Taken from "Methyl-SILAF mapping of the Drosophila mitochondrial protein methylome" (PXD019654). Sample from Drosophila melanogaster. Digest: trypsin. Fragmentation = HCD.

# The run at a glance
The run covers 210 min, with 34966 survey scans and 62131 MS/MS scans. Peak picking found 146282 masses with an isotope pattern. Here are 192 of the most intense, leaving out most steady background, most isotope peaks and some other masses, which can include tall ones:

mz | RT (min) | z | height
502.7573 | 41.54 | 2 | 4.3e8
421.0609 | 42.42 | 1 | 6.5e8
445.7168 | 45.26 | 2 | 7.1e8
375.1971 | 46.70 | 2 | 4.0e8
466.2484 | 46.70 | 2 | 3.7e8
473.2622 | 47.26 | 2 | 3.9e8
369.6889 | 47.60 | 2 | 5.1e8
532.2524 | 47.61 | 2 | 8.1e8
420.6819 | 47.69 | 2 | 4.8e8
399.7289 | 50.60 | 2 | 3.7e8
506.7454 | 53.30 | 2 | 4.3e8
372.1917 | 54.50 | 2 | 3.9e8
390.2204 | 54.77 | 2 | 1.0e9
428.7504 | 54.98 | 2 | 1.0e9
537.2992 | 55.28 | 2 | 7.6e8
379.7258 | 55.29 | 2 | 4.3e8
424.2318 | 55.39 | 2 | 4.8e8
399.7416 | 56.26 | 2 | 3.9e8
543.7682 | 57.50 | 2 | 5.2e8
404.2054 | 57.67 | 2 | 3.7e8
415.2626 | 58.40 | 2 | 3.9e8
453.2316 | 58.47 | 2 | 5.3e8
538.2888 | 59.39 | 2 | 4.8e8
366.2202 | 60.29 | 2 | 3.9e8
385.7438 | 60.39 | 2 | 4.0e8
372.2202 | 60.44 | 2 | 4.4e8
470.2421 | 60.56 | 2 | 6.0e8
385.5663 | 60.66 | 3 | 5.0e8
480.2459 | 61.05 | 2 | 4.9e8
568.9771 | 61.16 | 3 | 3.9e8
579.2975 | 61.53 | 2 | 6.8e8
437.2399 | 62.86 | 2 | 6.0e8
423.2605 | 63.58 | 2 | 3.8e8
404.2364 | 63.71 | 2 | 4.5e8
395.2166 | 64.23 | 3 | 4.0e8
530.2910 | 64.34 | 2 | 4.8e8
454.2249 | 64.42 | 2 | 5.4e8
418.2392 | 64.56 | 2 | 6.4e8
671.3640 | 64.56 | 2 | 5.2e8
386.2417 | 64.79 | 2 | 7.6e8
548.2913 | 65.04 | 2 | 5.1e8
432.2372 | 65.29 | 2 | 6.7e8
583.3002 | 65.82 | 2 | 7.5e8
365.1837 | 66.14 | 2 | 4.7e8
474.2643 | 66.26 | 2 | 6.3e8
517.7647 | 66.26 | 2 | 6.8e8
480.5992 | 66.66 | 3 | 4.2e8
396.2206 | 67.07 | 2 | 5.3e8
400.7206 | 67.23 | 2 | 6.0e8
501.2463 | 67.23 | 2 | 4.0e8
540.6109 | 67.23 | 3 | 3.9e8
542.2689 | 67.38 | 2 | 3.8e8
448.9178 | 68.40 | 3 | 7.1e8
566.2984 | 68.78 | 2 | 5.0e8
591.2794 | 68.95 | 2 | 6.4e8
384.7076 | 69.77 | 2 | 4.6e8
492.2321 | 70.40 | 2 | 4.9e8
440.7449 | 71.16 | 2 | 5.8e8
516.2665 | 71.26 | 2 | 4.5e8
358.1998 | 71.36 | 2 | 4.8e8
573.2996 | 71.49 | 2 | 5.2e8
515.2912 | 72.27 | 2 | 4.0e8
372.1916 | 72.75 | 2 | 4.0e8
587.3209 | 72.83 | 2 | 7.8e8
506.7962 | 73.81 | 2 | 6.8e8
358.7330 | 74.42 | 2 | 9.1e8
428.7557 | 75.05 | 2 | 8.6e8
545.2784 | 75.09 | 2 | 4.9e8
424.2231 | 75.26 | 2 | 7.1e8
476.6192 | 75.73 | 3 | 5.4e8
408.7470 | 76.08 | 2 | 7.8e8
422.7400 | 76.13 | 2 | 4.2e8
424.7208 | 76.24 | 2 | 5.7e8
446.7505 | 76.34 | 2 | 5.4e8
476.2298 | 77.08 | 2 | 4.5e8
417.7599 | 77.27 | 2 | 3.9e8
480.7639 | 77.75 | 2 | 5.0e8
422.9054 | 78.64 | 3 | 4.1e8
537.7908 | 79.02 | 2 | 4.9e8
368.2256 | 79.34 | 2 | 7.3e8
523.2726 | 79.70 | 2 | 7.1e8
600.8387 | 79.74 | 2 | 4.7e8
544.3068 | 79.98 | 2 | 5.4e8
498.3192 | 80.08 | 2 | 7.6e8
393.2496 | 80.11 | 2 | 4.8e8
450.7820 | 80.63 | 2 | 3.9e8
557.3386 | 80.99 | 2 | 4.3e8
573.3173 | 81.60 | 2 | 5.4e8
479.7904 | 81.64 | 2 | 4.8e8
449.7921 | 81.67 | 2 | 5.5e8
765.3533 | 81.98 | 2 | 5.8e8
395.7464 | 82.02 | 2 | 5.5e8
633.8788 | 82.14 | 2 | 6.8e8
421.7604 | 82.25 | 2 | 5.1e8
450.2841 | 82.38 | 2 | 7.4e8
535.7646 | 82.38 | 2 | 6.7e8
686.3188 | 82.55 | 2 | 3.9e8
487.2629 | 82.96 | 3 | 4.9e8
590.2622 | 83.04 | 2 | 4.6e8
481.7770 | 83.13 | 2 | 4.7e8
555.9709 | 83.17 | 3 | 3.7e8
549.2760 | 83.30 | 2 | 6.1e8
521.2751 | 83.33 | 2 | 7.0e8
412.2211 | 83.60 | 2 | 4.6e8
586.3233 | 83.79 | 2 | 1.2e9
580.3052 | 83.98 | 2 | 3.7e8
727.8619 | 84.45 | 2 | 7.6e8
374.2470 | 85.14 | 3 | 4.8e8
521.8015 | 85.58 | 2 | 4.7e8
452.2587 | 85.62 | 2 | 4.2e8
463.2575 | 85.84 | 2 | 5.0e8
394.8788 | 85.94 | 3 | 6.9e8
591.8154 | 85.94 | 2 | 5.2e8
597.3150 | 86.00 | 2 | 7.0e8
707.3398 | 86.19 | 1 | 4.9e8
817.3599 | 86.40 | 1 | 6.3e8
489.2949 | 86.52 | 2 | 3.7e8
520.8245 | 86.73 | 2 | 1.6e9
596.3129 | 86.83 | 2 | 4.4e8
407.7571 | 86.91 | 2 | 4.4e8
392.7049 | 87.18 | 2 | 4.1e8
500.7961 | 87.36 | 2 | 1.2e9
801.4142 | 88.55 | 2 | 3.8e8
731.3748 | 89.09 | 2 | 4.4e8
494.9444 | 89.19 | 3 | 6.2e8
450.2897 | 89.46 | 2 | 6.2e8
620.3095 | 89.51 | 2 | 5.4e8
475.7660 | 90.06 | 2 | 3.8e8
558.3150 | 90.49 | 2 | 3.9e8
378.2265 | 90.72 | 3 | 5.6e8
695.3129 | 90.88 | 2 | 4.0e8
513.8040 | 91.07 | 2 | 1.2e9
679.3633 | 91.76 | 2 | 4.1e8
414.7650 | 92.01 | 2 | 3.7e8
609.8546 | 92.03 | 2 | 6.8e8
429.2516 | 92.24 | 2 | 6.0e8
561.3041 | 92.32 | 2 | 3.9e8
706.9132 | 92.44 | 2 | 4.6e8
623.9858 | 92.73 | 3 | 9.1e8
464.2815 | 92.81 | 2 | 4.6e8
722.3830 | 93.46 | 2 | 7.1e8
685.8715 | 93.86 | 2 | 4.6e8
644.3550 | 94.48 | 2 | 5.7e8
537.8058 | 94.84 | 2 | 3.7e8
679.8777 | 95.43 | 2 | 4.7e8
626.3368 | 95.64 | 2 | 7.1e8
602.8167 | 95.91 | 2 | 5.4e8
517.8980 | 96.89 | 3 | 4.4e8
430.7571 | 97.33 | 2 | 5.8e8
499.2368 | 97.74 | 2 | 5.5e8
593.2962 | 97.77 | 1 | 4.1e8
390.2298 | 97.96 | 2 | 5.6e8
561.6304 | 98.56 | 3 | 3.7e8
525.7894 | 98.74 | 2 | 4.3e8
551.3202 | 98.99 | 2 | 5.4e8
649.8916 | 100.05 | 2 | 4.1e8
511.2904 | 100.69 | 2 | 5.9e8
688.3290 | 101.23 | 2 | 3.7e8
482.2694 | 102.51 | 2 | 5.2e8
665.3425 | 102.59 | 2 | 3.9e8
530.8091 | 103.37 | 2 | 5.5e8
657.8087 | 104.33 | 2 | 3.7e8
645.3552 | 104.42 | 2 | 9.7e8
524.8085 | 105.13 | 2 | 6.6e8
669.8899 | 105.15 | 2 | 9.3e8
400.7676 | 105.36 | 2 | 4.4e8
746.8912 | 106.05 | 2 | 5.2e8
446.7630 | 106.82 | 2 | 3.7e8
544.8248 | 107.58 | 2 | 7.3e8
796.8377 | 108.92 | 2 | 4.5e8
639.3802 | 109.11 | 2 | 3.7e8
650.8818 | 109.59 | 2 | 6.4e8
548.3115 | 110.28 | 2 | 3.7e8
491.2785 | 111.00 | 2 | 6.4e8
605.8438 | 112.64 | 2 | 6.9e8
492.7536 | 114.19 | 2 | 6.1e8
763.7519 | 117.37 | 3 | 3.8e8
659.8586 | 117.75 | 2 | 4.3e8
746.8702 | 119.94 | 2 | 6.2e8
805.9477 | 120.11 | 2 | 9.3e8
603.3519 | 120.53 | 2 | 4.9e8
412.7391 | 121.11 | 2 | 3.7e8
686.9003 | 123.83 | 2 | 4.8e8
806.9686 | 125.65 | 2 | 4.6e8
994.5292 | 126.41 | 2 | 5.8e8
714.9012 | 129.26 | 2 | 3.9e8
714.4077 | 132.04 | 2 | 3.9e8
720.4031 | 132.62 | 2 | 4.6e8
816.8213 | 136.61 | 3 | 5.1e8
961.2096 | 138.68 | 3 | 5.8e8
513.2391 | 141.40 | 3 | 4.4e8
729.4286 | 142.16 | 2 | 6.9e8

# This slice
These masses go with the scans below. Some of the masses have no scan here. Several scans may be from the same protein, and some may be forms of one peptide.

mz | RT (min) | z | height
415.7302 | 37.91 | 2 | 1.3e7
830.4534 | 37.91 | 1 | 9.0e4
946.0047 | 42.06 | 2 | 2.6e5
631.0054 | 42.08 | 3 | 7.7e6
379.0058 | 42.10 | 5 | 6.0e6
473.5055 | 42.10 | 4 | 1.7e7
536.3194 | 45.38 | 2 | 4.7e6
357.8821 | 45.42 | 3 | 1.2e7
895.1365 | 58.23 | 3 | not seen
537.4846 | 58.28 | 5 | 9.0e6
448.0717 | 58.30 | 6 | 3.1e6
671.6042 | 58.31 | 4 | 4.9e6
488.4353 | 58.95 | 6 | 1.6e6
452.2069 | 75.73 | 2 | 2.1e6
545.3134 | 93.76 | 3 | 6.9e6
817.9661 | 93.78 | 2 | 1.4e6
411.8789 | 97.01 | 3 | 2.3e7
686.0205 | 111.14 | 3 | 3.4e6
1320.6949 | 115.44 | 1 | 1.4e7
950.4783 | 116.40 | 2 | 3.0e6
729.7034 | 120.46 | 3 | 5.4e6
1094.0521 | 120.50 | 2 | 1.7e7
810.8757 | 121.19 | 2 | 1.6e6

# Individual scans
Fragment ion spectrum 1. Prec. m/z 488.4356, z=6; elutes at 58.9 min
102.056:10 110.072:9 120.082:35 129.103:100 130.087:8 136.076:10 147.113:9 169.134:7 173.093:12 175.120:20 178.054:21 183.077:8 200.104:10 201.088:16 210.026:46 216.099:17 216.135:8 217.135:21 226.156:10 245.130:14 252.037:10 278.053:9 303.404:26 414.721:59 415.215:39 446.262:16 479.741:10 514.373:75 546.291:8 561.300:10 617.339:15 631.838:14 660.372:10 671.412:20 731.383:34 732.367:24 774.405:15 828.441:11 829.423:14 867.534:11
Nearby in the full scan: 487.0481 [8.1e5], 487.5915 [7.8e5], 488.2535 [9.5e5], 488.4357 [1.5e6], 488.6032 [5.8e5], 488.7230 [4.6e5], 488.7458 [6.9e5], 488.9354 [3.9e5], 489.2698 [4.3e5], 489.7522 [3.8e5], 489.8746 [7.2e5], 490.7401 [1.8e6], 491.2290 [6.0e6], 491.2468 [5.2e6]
Interpreted peaks: 147.11: y1 +K, 446.26: y4 +PTT, 671.41: y6 +PK, 867.53: y8 +PV, 129.10: y1-H2O, 130.09: y1-NH3, 102.06: imm(E), 110.07: imm(H)
Shortlist:
#1 LKAGISQQAHEHAAAAEESKPVPKPTTK at M+1 | 0.60

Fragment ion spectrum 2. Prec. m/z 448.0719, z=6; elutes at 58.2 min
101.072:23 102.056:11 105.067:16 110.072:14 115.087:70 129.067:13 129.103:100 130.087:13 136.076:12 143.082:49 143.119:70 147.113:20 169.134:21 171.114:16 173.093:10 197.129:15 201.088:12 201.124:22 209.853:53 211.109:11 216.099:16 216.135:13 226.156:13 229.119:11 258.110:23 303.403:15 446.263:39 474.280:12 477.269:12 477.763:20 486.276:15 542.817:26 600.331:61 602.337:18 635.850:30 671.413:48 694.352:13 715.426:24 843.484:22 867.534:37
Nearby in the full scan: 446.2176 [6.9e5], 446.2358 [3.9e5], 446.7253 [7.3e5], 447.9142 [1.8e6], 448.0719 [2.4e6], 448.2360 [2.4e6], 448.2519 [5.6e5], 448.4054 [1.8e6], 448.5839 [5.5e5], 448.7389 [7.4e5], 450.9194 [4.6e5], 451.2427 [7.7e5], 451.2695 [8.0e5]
Interpreted peaks: 147.11: y1 +K, 446.26: y4 +PTT, 671.41: y6 +PK, 867.53: y8 +PV, 129.07: b2 +AG, 129.10: y1-H2O, 130.09: y1-NH3, 101.07: a2, 102.06: imm(E), 110.07: imm(H)
Shortlist:
#1 AGISQQAHEHAAAAEESKPVPKPTTK | 0.60
Probably mixed in: AADLQQLQNGRK [z=3] - 143.08: b2, 258.11: b3, 474.28: y4, 602.34: y5, 715.43: y6, 843.48: y7

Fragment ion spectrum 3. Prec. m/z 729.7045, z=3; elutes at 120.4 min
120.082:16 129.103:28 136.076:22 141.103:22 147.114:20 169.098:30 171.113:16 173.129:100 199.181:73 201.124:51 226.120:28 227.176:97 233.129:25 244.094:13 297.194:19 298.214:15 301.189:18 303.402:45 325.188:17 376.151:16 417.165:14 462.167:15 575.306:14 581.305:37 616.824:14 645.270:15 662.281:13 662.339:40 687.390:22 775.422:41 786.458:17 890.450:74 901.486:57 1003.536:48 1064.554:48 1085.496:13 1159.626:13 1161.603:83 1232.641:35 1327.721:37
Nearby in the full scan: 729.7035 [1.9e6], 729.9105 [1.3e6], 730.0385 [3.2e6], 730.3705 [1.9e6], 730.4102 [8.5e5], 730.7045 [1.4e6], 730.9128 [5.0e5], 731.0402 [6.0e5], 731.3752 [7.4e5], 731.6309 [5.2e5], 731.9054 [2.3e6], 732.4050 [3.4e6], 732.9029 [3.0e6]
Interpreted peaks: 147.11: y1 +K, 173.13: y3²⁺ +VV, 575.31: y5 +DD, 662.34: y6 +S, 775.42: y7 +I, 890.45: y8 +D, 1003.54: y9 +I, 1159.63: y11 +GV, 1327.72: y13 +PA, 201.12: b2 +TV, 662.28: b6, 1085.50: b11, 129.10: y1-H2O, 226.12: int PAG, 325.19: int PAGV, 417.17: int SDDV, 462.17: int SMEN
Shortlist:
#1 TVSMENPTPAGVIDISDDVVK | 0.99

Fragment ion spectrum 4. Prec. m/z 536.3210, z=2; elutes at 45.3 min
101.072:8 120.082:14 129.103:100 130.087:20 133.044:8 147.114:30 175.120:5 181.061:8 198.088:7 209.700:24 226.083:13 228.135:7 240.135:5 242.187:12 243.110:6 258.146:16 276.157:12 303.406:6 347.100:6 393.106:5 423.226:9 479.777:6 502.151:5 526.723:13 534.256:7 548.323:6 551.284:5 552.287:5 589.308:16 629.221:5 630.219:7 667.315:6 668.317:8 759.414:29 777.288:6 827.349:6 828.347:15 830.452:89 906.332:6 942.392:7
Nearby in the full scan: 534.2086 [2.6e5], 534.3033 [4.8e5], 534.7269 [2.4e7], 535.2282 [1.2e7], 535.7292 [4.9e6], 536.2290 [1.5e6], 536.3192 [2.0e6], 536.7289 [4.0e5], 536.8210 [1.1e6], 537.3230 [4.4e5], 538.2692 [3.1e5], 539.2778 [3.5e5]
Interpreted peaks: 175.12: y1 +R, 589.31: y5, 759.41: y7 +GI, 830.45: y8 +A, 479.78: y9²⁺ +K, 242.19: b2 +LK, 240.14: int GIS-H2O, 258.15: int GIS, 101.07: imm(Q)
Shortlist:
#1 LKAGISQQAR | 0.99

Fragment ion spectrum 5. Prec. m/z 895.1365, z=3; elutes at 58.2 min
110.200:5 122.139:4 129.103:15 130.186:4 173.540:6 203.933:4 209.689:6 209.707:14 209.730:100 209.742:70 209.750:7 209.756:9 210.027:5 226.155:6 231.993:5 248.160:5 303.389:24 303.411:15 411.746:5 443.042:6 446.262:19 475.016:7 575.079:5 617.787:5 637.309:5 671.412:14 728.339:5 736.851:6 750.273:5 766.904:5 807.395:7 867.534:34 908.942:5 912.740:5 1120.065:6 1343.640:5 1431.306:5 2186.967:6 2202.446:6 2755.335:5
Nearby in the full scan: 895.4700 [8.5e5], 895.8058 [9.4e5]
Interpreted peaks: 248.16: y2 +TK, 446.26: y4 +PT, 671.41: y6 +PK, 867.53: y8 +PV, 1343.64: b14, 736.85: b15²⁺ +E, 908.94: b18²⁺ +ESK, 129.10: y1-H2O, 728.34: b15-NH3²⁺
Shortlist:
#1 AGISQQAHEHAAAAEESKPVPKPTTK | 0.60

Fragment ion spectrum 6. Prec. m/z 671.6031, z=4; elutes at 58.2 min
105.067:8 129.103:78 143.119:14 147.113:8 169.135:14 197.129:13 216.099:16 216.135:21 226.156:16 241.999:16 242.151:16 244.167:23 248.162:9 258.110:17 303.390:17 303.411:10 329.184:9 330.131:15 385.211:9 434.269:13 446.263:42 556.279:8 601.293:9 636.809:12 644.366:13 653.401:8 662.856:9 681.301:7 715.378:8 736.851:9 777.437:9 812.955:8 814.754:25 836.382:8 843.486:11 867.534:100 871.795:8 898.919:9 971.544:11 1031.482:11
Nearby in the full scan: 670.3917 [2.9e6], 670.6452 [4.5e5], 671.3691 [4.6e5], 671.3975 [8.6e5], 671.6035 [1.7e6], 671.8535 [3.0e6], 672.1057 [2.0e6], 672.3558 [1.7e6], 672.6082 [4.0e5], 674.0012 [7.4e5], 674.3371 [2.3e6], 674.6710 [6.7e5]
Interpreted peaks: 147.11: y1 +K, 248.16: y2 +T, 446.26: y4 +PT, 867.53: y8, 434.27: y8²⁺, 777.44: y15²⁺, 812.96: y16²⁺ +A, 814.75: y23³⁺, 242.15: b3 +AGI, 329.18: b4 +S, 601.29: b12²⁺, 636.81: b13²⁺ +A, 736.85: b15²⁺ +AE, 129.10: y1-H2O, 653.40: y6-H2O, 836.38: b17-NH3²⁺, 169.14: int PV-CO, 197.13: int PV, 216.10: int SQ, 216.14: int SK, 226.16: int KP, 330.13: int AEE
Shortlist:
#1 AGISQQAHEHAAAAEESKPVPKPTTK | 0.90

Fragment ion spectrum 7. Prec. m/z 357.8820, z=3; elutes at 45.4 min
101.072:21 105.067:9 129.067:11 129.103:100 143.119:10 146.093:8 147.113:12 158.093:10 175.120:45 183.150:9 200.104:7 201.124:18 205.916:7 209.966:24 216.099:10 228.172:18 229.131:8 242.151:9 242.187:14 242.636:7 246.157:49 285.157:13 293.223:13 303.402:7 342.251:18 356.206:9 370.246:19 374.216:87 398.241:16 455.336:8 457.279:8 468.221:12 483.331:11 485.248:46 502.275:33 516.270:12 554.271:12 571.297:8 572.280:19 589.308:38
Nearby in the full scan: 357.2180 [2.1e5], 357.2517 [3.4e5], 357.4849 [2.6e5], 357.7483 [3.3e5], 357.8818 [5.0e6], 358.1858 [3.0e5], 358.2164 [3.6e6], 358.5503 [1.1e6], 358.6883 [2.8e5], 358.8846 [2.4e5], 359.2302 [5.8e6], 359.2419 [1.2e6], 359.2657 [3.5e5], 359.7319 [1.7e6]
The same neutral mass as scan 4, in a different charge state and at about the same time. Recurring here: scan 4's b2, y1 and y5.
Interpreted peaks: 175.12: y1 +R, 246.16: y2 +A, 374.22: y3 +Q, 502.28: y4 +Q, 589.31: y5 +S, 242.19: b2 +LK, 370.25: b4 +AG, 483.33: b5 +I, 158.09: y1-NH3, 229.13: y2-NH3, 356.21: y3-H2O, 485.25: y4-NH3, 571.30: y5-H2O, 572.28: y5-NH3, 342.25: a4, 455.34: a5, 129.07: int AG, 200.10: int QA, 201.12: int IS, 216.10: int SQ, 242.15: int AGI, 101.07: imm(Q)
Shortlist:
#1 LKAGISQQAR | 0.99

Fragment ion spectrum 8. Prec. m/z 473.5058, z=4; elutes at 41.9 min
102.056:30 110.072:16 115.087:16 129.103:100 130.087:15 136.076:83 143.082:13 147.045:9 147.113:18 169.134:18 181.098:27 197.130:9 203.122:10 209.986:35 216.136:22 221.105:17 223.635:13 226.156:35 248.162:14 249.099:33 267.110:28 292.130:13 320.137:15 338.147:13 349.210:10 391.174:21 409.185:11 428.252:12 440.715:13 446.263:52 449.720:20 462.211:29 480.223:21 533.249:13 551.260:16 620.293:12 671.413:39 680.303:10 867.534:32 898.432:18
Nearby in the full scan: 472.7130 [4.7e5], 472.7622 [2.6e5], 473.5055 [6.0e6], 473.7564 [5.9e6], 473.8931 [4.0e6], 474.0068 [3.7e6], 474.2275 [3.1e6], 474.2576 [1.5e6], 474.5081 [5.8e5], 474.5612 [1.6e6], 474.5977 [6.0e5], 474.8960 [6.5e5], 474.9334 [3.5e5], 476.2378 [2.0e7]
Against scan 6, the neutral mass is about 792.39 Da lighter. The peaks in common include scan 6's y1, y2, y4 and y8.
Interpreted peaks: 147.11: y1 +K, 248.16: y2 +T, 349.21: y3 +T, 446.26: y4 +P, 223.64: y4²⁺, 671.41: y6 +PK, 867.53: y8 +PV, 267.11: b2 +EH, 338.15: b3 +A, 409.19: b4 +A, 480.22: b5 +A, 551.26: b6 +A, 680.30: b7 +E, 129.10: y1-H2O, 130.09: y1-NH3, 428.25: y4-H2O, 249.10: b2-H2O, 320.14: b3-H2O, 391.17: b4-H2O, 462.21: b5-H2O, 533.25: b6-H2O, 102.06: a1, 115.09: int AA-CO, 143.08: int AA, 169.13: int PV-CO, 197.13: int PV, 216.14: int SK, 226.16: int KP, 110.07: imm(H)
Shortlist:
#1 EHAAAAEESKPVPKPTTK | 0.99

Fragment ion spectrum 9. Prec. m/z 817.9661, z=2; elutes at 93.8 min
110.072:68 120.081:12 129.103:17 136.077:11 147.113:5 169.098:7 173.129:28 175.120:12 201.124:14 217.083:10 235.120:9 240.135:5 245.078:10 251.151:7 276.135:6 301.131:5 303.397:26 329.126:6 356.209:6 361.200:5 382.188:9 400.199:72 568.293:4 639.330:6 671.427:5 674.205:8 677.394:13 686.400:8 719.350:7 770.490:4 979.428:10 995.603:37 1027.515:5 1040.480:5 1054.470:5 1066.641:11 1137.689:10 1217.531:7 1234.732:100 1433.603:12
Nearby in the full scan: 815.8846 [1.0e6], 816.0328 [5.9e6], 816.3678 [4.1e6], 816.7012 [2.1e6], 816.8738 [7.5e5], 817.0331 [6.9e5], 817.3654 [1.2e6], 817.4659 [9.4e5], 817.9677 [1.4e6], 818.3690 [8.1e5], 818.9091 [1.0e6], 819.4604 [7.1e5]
Interpreted peaks: 175.12: y1 +R, 671.43: y7, 770.49: y8 +V, 995.60: y10 +PQ, 1066.64: y11 +A, 1137.69: y12 +A, 1234.73: y13 +P, 686.40: y14²⁺ +H, 400.20: b3 +VYH, 568.29: b5 +PA, 639.33: b6 +A, 382.19: b3-H2O, 169.10: int PA, 235.12: int HP, 240.14: int PAA, 301.13: int YH, 110.07: imm(H), 136.08: imm(Y)
Shortlist:
#1 VYHPAAPQVGGIGLVR at M+1 | 0.99

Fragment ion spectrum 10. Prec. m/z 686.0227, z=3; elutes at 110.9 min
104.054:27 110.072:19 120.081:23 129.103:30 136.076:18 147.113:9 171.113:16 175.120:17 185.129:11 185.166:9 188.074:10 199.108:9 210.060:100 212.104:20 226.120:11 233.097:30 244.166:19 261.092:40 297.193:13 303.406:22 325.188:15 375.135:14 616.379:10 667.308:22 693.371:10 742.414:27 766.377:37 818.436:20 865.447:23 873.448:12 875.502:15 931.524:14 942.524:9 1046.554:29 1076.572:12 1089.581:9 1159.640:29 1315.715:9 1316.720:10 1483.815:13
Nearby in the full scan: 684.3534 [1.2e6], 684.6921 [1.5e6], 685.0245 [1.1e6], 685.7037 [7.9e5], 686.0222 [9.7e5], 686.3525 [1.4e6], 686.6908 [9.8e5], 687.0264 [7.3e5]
Interpreted peaks: 175.12: y1 +R, 616.38: y5, 818.44: y7 +SD, 931.52: y8 +I, 1046.55: y9 +D, 1159.64: y10 +I, 1315.72: y12 +GV, 1483.82: y14 +PA, 742.41: y14²⁺, 261.09: b2 +ME, 375.14: b3 +N, 233.10: a2, 226.12: int PAG, 325.19: int PAGV, 104.05: imm(M), 1316.72: y12 13C
Shortlist:
#1 MENPTPAGVIDISDDVVKR | 0.99

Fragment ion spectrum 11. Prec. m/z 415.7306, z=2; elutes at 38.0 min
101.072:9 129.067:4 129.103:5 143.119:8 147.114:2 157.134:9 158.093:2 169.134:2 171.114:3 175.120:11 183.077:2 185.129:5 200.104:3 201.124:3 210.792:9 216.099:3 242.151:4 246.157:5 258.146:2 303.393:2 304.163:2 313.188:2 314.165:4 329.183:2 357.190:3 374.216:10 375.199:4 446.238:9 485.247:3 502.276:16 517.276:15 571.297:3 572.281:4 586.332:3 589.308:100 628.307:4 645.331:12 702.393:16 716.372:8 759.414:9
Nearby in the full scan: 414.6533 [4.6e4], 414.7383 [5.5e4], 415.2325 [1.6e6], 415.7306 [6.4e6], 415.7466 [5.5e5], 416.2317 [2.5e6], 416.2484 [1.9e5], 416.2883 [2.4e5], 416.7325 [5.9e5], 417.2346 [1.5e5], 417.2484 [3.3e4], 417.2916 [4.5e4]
Relative to scan 7, the neutral mass is about 241.18 Da lighter. The peaks in common include scan 7's y1, y2, y3, y4 and y5. Moved by the same mass: that scan's b4 to 129.07 (b2 here), b5 to 242.15 (b3 here).
Interpreted peaks: 175.12: y1 +R, 246.16: y2 +A, 374.22: y3 +Q, 502.28: y4 +Q, 589.31: y5 +S, 702.39: y6 +I, 759.41: y7 +G, 129.07: b2 +AG, 242.15: b3 +I, 329.18: b4 +S, 158.09: y1-NH3, 357.19: y3-NH3, 485.25: y4-NH3, 571.30: y5-H2O, 572.28: y5-NH3, 101.07: a2, 143.12: int GI-CO, 171.11: int GI, 200.10: int QA, 201.12: int IS, 216.10: int SQ, 258.15: int GIS
Shortlist:
#1 AGISQQAR | 0.99

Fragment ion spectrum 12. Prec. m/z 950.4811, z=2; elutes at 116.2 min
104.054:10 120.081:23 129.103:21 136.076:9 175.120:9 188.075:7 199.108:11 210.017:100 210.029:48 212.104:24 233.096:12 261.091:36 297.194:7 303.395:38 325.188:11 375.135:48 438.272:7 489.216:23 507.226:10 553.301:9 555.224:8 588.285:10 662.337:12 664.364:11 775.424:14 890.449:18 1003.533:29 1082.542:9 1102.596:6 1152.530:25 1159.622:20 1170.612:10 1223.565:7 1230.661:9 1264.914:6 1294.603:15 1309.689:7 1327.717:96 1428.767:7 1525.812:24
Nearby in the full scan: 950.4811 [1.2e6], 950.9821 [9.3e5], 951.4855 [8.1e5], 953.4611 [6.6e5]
Against scan 10, this peptide measures about 156.10 Da lighter. The peaks in common include scan 10's b2 and b3. Moved by the same mass: scan 10's y7 to 662.34 (y6 here), y8 to 775.42 (y7 here), y9 to 890.45 (y8 here), y10 to 1003.53 (y9 here), y12 to 1159.62 (y11 here).
Interpreted peaks: 662.34: y6, 775.42: y7 +I, 890.45: y8 +D, 1003.53: y9 +I, 1102.60: y10 +V, 1159.62: y11 +G, 1230.66: y12 +A, 1327.72: y13 +P, 664.36: y13²⁺, 1428.77: y14 +T, 1525.81: y15 +P, 261.09: b2 +ME, 375.14: b3 +N, 129.10: y1-H2O, 555.22: b5-H2O, 233.10: a2, 199.11: int PT, 212.10: int NP, 325.19: int PAGV, 438.27: int PAGVI, 553.30: int PAGVID, 104.05: imm(M)
Shortlist:
#1 MENPTPAGVIDISDDVVK | 0.99

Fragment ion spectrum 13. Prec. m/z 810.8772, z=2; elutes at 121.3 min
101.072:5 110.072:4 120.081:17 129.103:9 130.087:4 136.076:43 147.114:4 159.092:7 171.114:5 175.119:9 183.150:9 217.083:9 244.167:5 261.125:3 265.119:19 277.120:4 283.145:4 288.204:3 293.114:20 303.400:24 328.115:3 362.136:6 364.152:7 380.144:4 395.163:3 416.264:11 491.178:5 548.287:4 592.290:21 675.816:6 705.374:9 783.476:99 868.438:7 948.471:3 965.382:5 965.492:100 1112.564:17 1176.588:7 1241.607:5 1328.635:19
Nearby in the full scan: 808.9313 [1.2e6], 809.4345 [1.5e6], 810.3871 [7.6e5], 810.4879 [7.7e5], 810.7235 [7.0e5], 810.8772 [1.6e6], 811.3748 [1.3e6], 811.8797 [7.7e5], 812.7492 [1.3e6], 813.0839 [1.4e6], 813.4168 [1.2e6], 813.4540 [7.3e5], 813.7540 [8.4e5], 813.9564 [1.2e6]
Interpreted peaks: 175.12: y1 +R, 592.29: y5, 705.37: y6 +I, 868.44: y7 +Y, 965.49: y8 +P, 1112.56: y9 +F, 1241.61: y10 +E, 1328.64: y11 +S, 293.11: b2 +YE, 380.14: b3 +S, 948.47: y8-NH3, 362.14: b3-H2O, 491.18: b4-H2O, 265.12: a2, 217.08: int ES, 261.13: int PY, 277.12: int EF, 364.15: int SEF, 120.08: imm(F), 136.08: imm(Y)
Shortlist:
#1 YESEFPYISLC(+57.02)GR | 0.99

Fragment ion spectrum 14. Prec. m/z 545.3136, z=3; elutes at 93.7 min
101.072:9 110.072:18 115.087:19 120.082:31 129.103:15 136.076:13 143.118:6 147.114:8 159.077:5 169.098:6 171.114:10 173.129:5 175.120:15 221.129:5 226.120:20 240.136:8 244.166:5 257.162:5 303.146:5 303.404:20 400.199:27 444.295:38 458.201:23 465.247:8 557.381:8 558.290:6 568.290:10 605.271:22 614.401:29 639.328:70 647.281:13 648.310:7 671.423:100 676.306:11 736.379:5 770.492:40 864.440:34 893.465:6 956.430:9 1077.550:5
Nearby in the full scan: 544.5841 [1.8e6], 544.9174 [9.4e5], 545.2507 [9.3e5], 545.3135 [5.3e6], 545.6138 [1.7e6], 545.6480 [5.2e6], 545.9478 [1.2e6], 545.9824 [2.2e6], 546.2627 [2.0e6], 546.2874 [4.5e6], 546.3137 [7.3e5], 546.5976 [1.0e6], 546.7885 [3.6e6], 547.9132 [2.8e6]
Interpreted peaks: 175.12: y1 +R, 444.30: y4 +GLV, 557.38: y5 +I, 614.40: y6 +G, 671.42: y7 +G, 770.49: y8 +V, 400.20: b3 +VYH, 568.29: b5 +PA, 639.33: b6 +A, 736.38: b7 +P, 864.44: b8 +Q, 1077.55: b11 +VGG, 257.16: y2-NH3, 143.12: int GI-CO, 169.10: int PA, 171.11: int GI, 226.12: int PQ, 240.14: int PAA, 465.25: int PAAPQ, 101.07: imm(Q), 110.07: imm(H), 136.08: imm(Y)
Shortlist:
#1 VYHPAAPQVGGIGLVR | 0.99
Probably mixed in: RGEDFAPC(+57.02)NYFQK [z=3] - 147.11: y1, 458.20: b4, 605.27: b5, 676.31: b6, 956.43: y7

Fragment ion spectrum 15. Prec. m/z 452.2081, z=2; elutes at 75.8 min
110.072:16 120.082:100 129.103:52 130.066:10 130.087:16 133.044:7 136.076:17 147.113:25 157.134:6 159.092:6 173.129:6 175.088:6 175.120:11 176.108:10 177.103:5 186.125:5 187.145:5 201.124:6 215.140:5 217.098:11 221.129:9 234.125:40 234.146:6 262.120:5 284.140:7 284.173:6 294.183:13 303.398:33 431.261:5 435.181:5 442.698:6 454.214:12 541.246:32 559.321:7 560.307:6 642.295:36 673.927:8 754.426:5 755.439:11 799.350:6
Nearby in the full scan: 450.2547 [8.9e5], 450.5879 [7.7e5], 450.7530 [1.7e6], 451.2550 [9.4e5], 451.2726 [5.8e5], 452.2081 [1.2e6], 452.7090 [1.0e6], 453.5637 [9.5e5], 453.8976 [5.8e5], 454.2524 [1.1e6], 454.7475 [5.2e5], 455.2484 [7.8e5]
Interpreted peaks: 147.11: y1 +K, 294.18: y2 +F, 454.21: y3 +C(+57.02), 541.25: y4 +S, 642.30: y5 +T, 262.12: b2 +NF, 129.10: y1-H2O, 130.09: y1-NH3, 234.13: a2, 120.08: imm(F), 133.04: imm(C(cam))
Shortlist:
#1 NFTSC(+57.02)FK | 0.99

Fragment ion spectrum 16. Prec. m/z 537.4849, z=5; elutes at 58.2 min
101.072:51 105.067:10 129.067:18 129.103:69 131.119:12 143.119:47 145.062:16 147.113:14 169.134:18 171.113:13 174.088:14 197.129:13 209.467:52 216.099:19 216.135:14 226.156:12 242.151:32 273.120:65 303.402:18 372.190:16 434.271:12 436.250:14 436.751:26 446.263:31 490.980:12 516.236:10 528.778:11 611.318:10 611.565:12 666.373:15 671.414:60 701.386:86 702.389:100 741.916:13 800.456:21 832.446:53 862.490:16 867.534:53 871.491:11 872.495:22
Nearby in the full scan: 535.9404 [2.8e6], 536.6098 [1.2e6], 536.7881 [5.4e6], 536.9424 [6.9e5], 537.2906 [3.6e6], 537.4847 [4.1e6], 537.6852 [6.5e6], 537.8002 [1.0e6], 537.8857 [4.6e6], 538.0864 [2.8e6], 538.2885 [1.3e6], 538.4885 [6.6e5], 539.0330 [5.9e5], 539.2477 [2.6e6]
The same neutral mass as scan 6, in a different charge state and at about the same time. Shared peaks include scan 6's b3, y1, y4, y8 and y8²⁺.
Interpreted peaks: 147.11: y1 +K, 446.26: y4 +PTT, 671.41: y6 +PK, 867.53: y8 +PV, 434.27: y8²⁺, 741.92: y14²⁺, 129.07: b2 +AG, 242.15: b3 +I, 129.10: y1-H2O, 101.07: a2
Shortlist:
#1 AGISQQAHEHAAAAEESKPVPKPTTK | 0.90
Probably mixed in: SGQVPENLTK [z=2] - 145.06: b2, 273.12: b3, 372.19: b4, 701.39: y6, 800.46: y7

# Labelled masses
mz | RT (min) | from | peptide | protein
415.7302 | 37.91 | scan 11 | AGISQQAR | a variant or close relative of Chchd3
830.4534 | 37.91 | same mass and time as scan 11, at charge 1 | AGISQQAR | a variant or close relative of Chchd3
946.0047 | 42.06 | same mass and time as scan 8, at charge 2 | EHAAAAEESKPVPKPTTK | Chchd3
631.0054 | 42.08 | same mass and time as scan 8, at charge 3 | EHAAAAEESKPVPKPTTK | Chchd3
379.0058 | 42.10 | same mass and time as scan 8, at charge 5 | EHAAAAEESKPVPKPTTK | Chchd3
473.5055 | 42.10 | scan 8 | EHAAAAEESKPVPKPTTK | Chchd3
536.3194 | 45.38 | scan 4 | LKAGISQQAR | a variant or close relative of Chchd3
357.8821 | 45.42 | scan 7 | LKAGISQQAR | a variant or close relative of Chchd3
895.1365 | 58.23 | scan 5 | AGISQQAHEHAAAAEESKPVPKPTTK (uncertain) | Chchd3, if the peptide is right
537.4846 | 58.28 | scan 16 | AGISQQAHEHAAAAEESKPVPKPTTK | Chchd3
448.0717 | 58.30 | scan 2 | AGISQQAHEHAAAAEESKPVPKPTTK (uncertain) | Chchd3, if the peptide is right
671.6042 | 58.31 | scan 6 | AGISQQAHEHAAAAEESKPVPKPTTK | Chchd3
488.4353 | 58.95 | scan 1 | LKAGISQQAHEHAAAAEESKPVPKPTTK at M+1 (uncertain) | Chchd3, if the peptide is right
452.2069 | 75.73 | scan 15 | NFTSC(+57.02)FK | CG30010
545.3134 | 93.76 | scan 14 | VYHPAAPQVGGIGLVR | CG30010
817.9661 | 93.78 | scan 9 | VYHPAAPQVGGIGLVR at M+1 | CG30010
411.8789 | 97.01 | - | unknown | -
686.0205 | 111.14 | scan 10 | MENPTPAGVIDISDDVVKR | Chchd3
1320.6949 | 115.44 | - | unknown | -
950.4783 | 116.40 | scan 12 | MENPTPAGVIDISDDVVK | Chchd3
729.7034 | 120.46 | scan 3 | TVSMENPTPAGVIDISDDVVK | Chchd3
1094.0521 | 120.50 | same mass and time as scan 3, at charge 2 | TVSMENPTPAGVIDISDDVVK | Chchd3
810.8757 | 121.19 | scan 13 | YESEFPYISLC(+57.02)GR | CG30010

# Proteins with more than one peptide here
- Scans 3, 4, 6, 7, 8, 10, 11, 12 and 16: 7 peptides of D.melanogaster coding region cloned by GAL4 enhancer trap line (Chchd3, Q24269) or of its close relatives. Scans 1, 2 and 5 may belong here too.
- Scans 9, 13, 14 and 15: 3 peptides of UPF0598 protein CG30010 (CG30010, Q8MKL1). These scans cover residues 11-17, 37-49 and 102-117 of its 167 residues.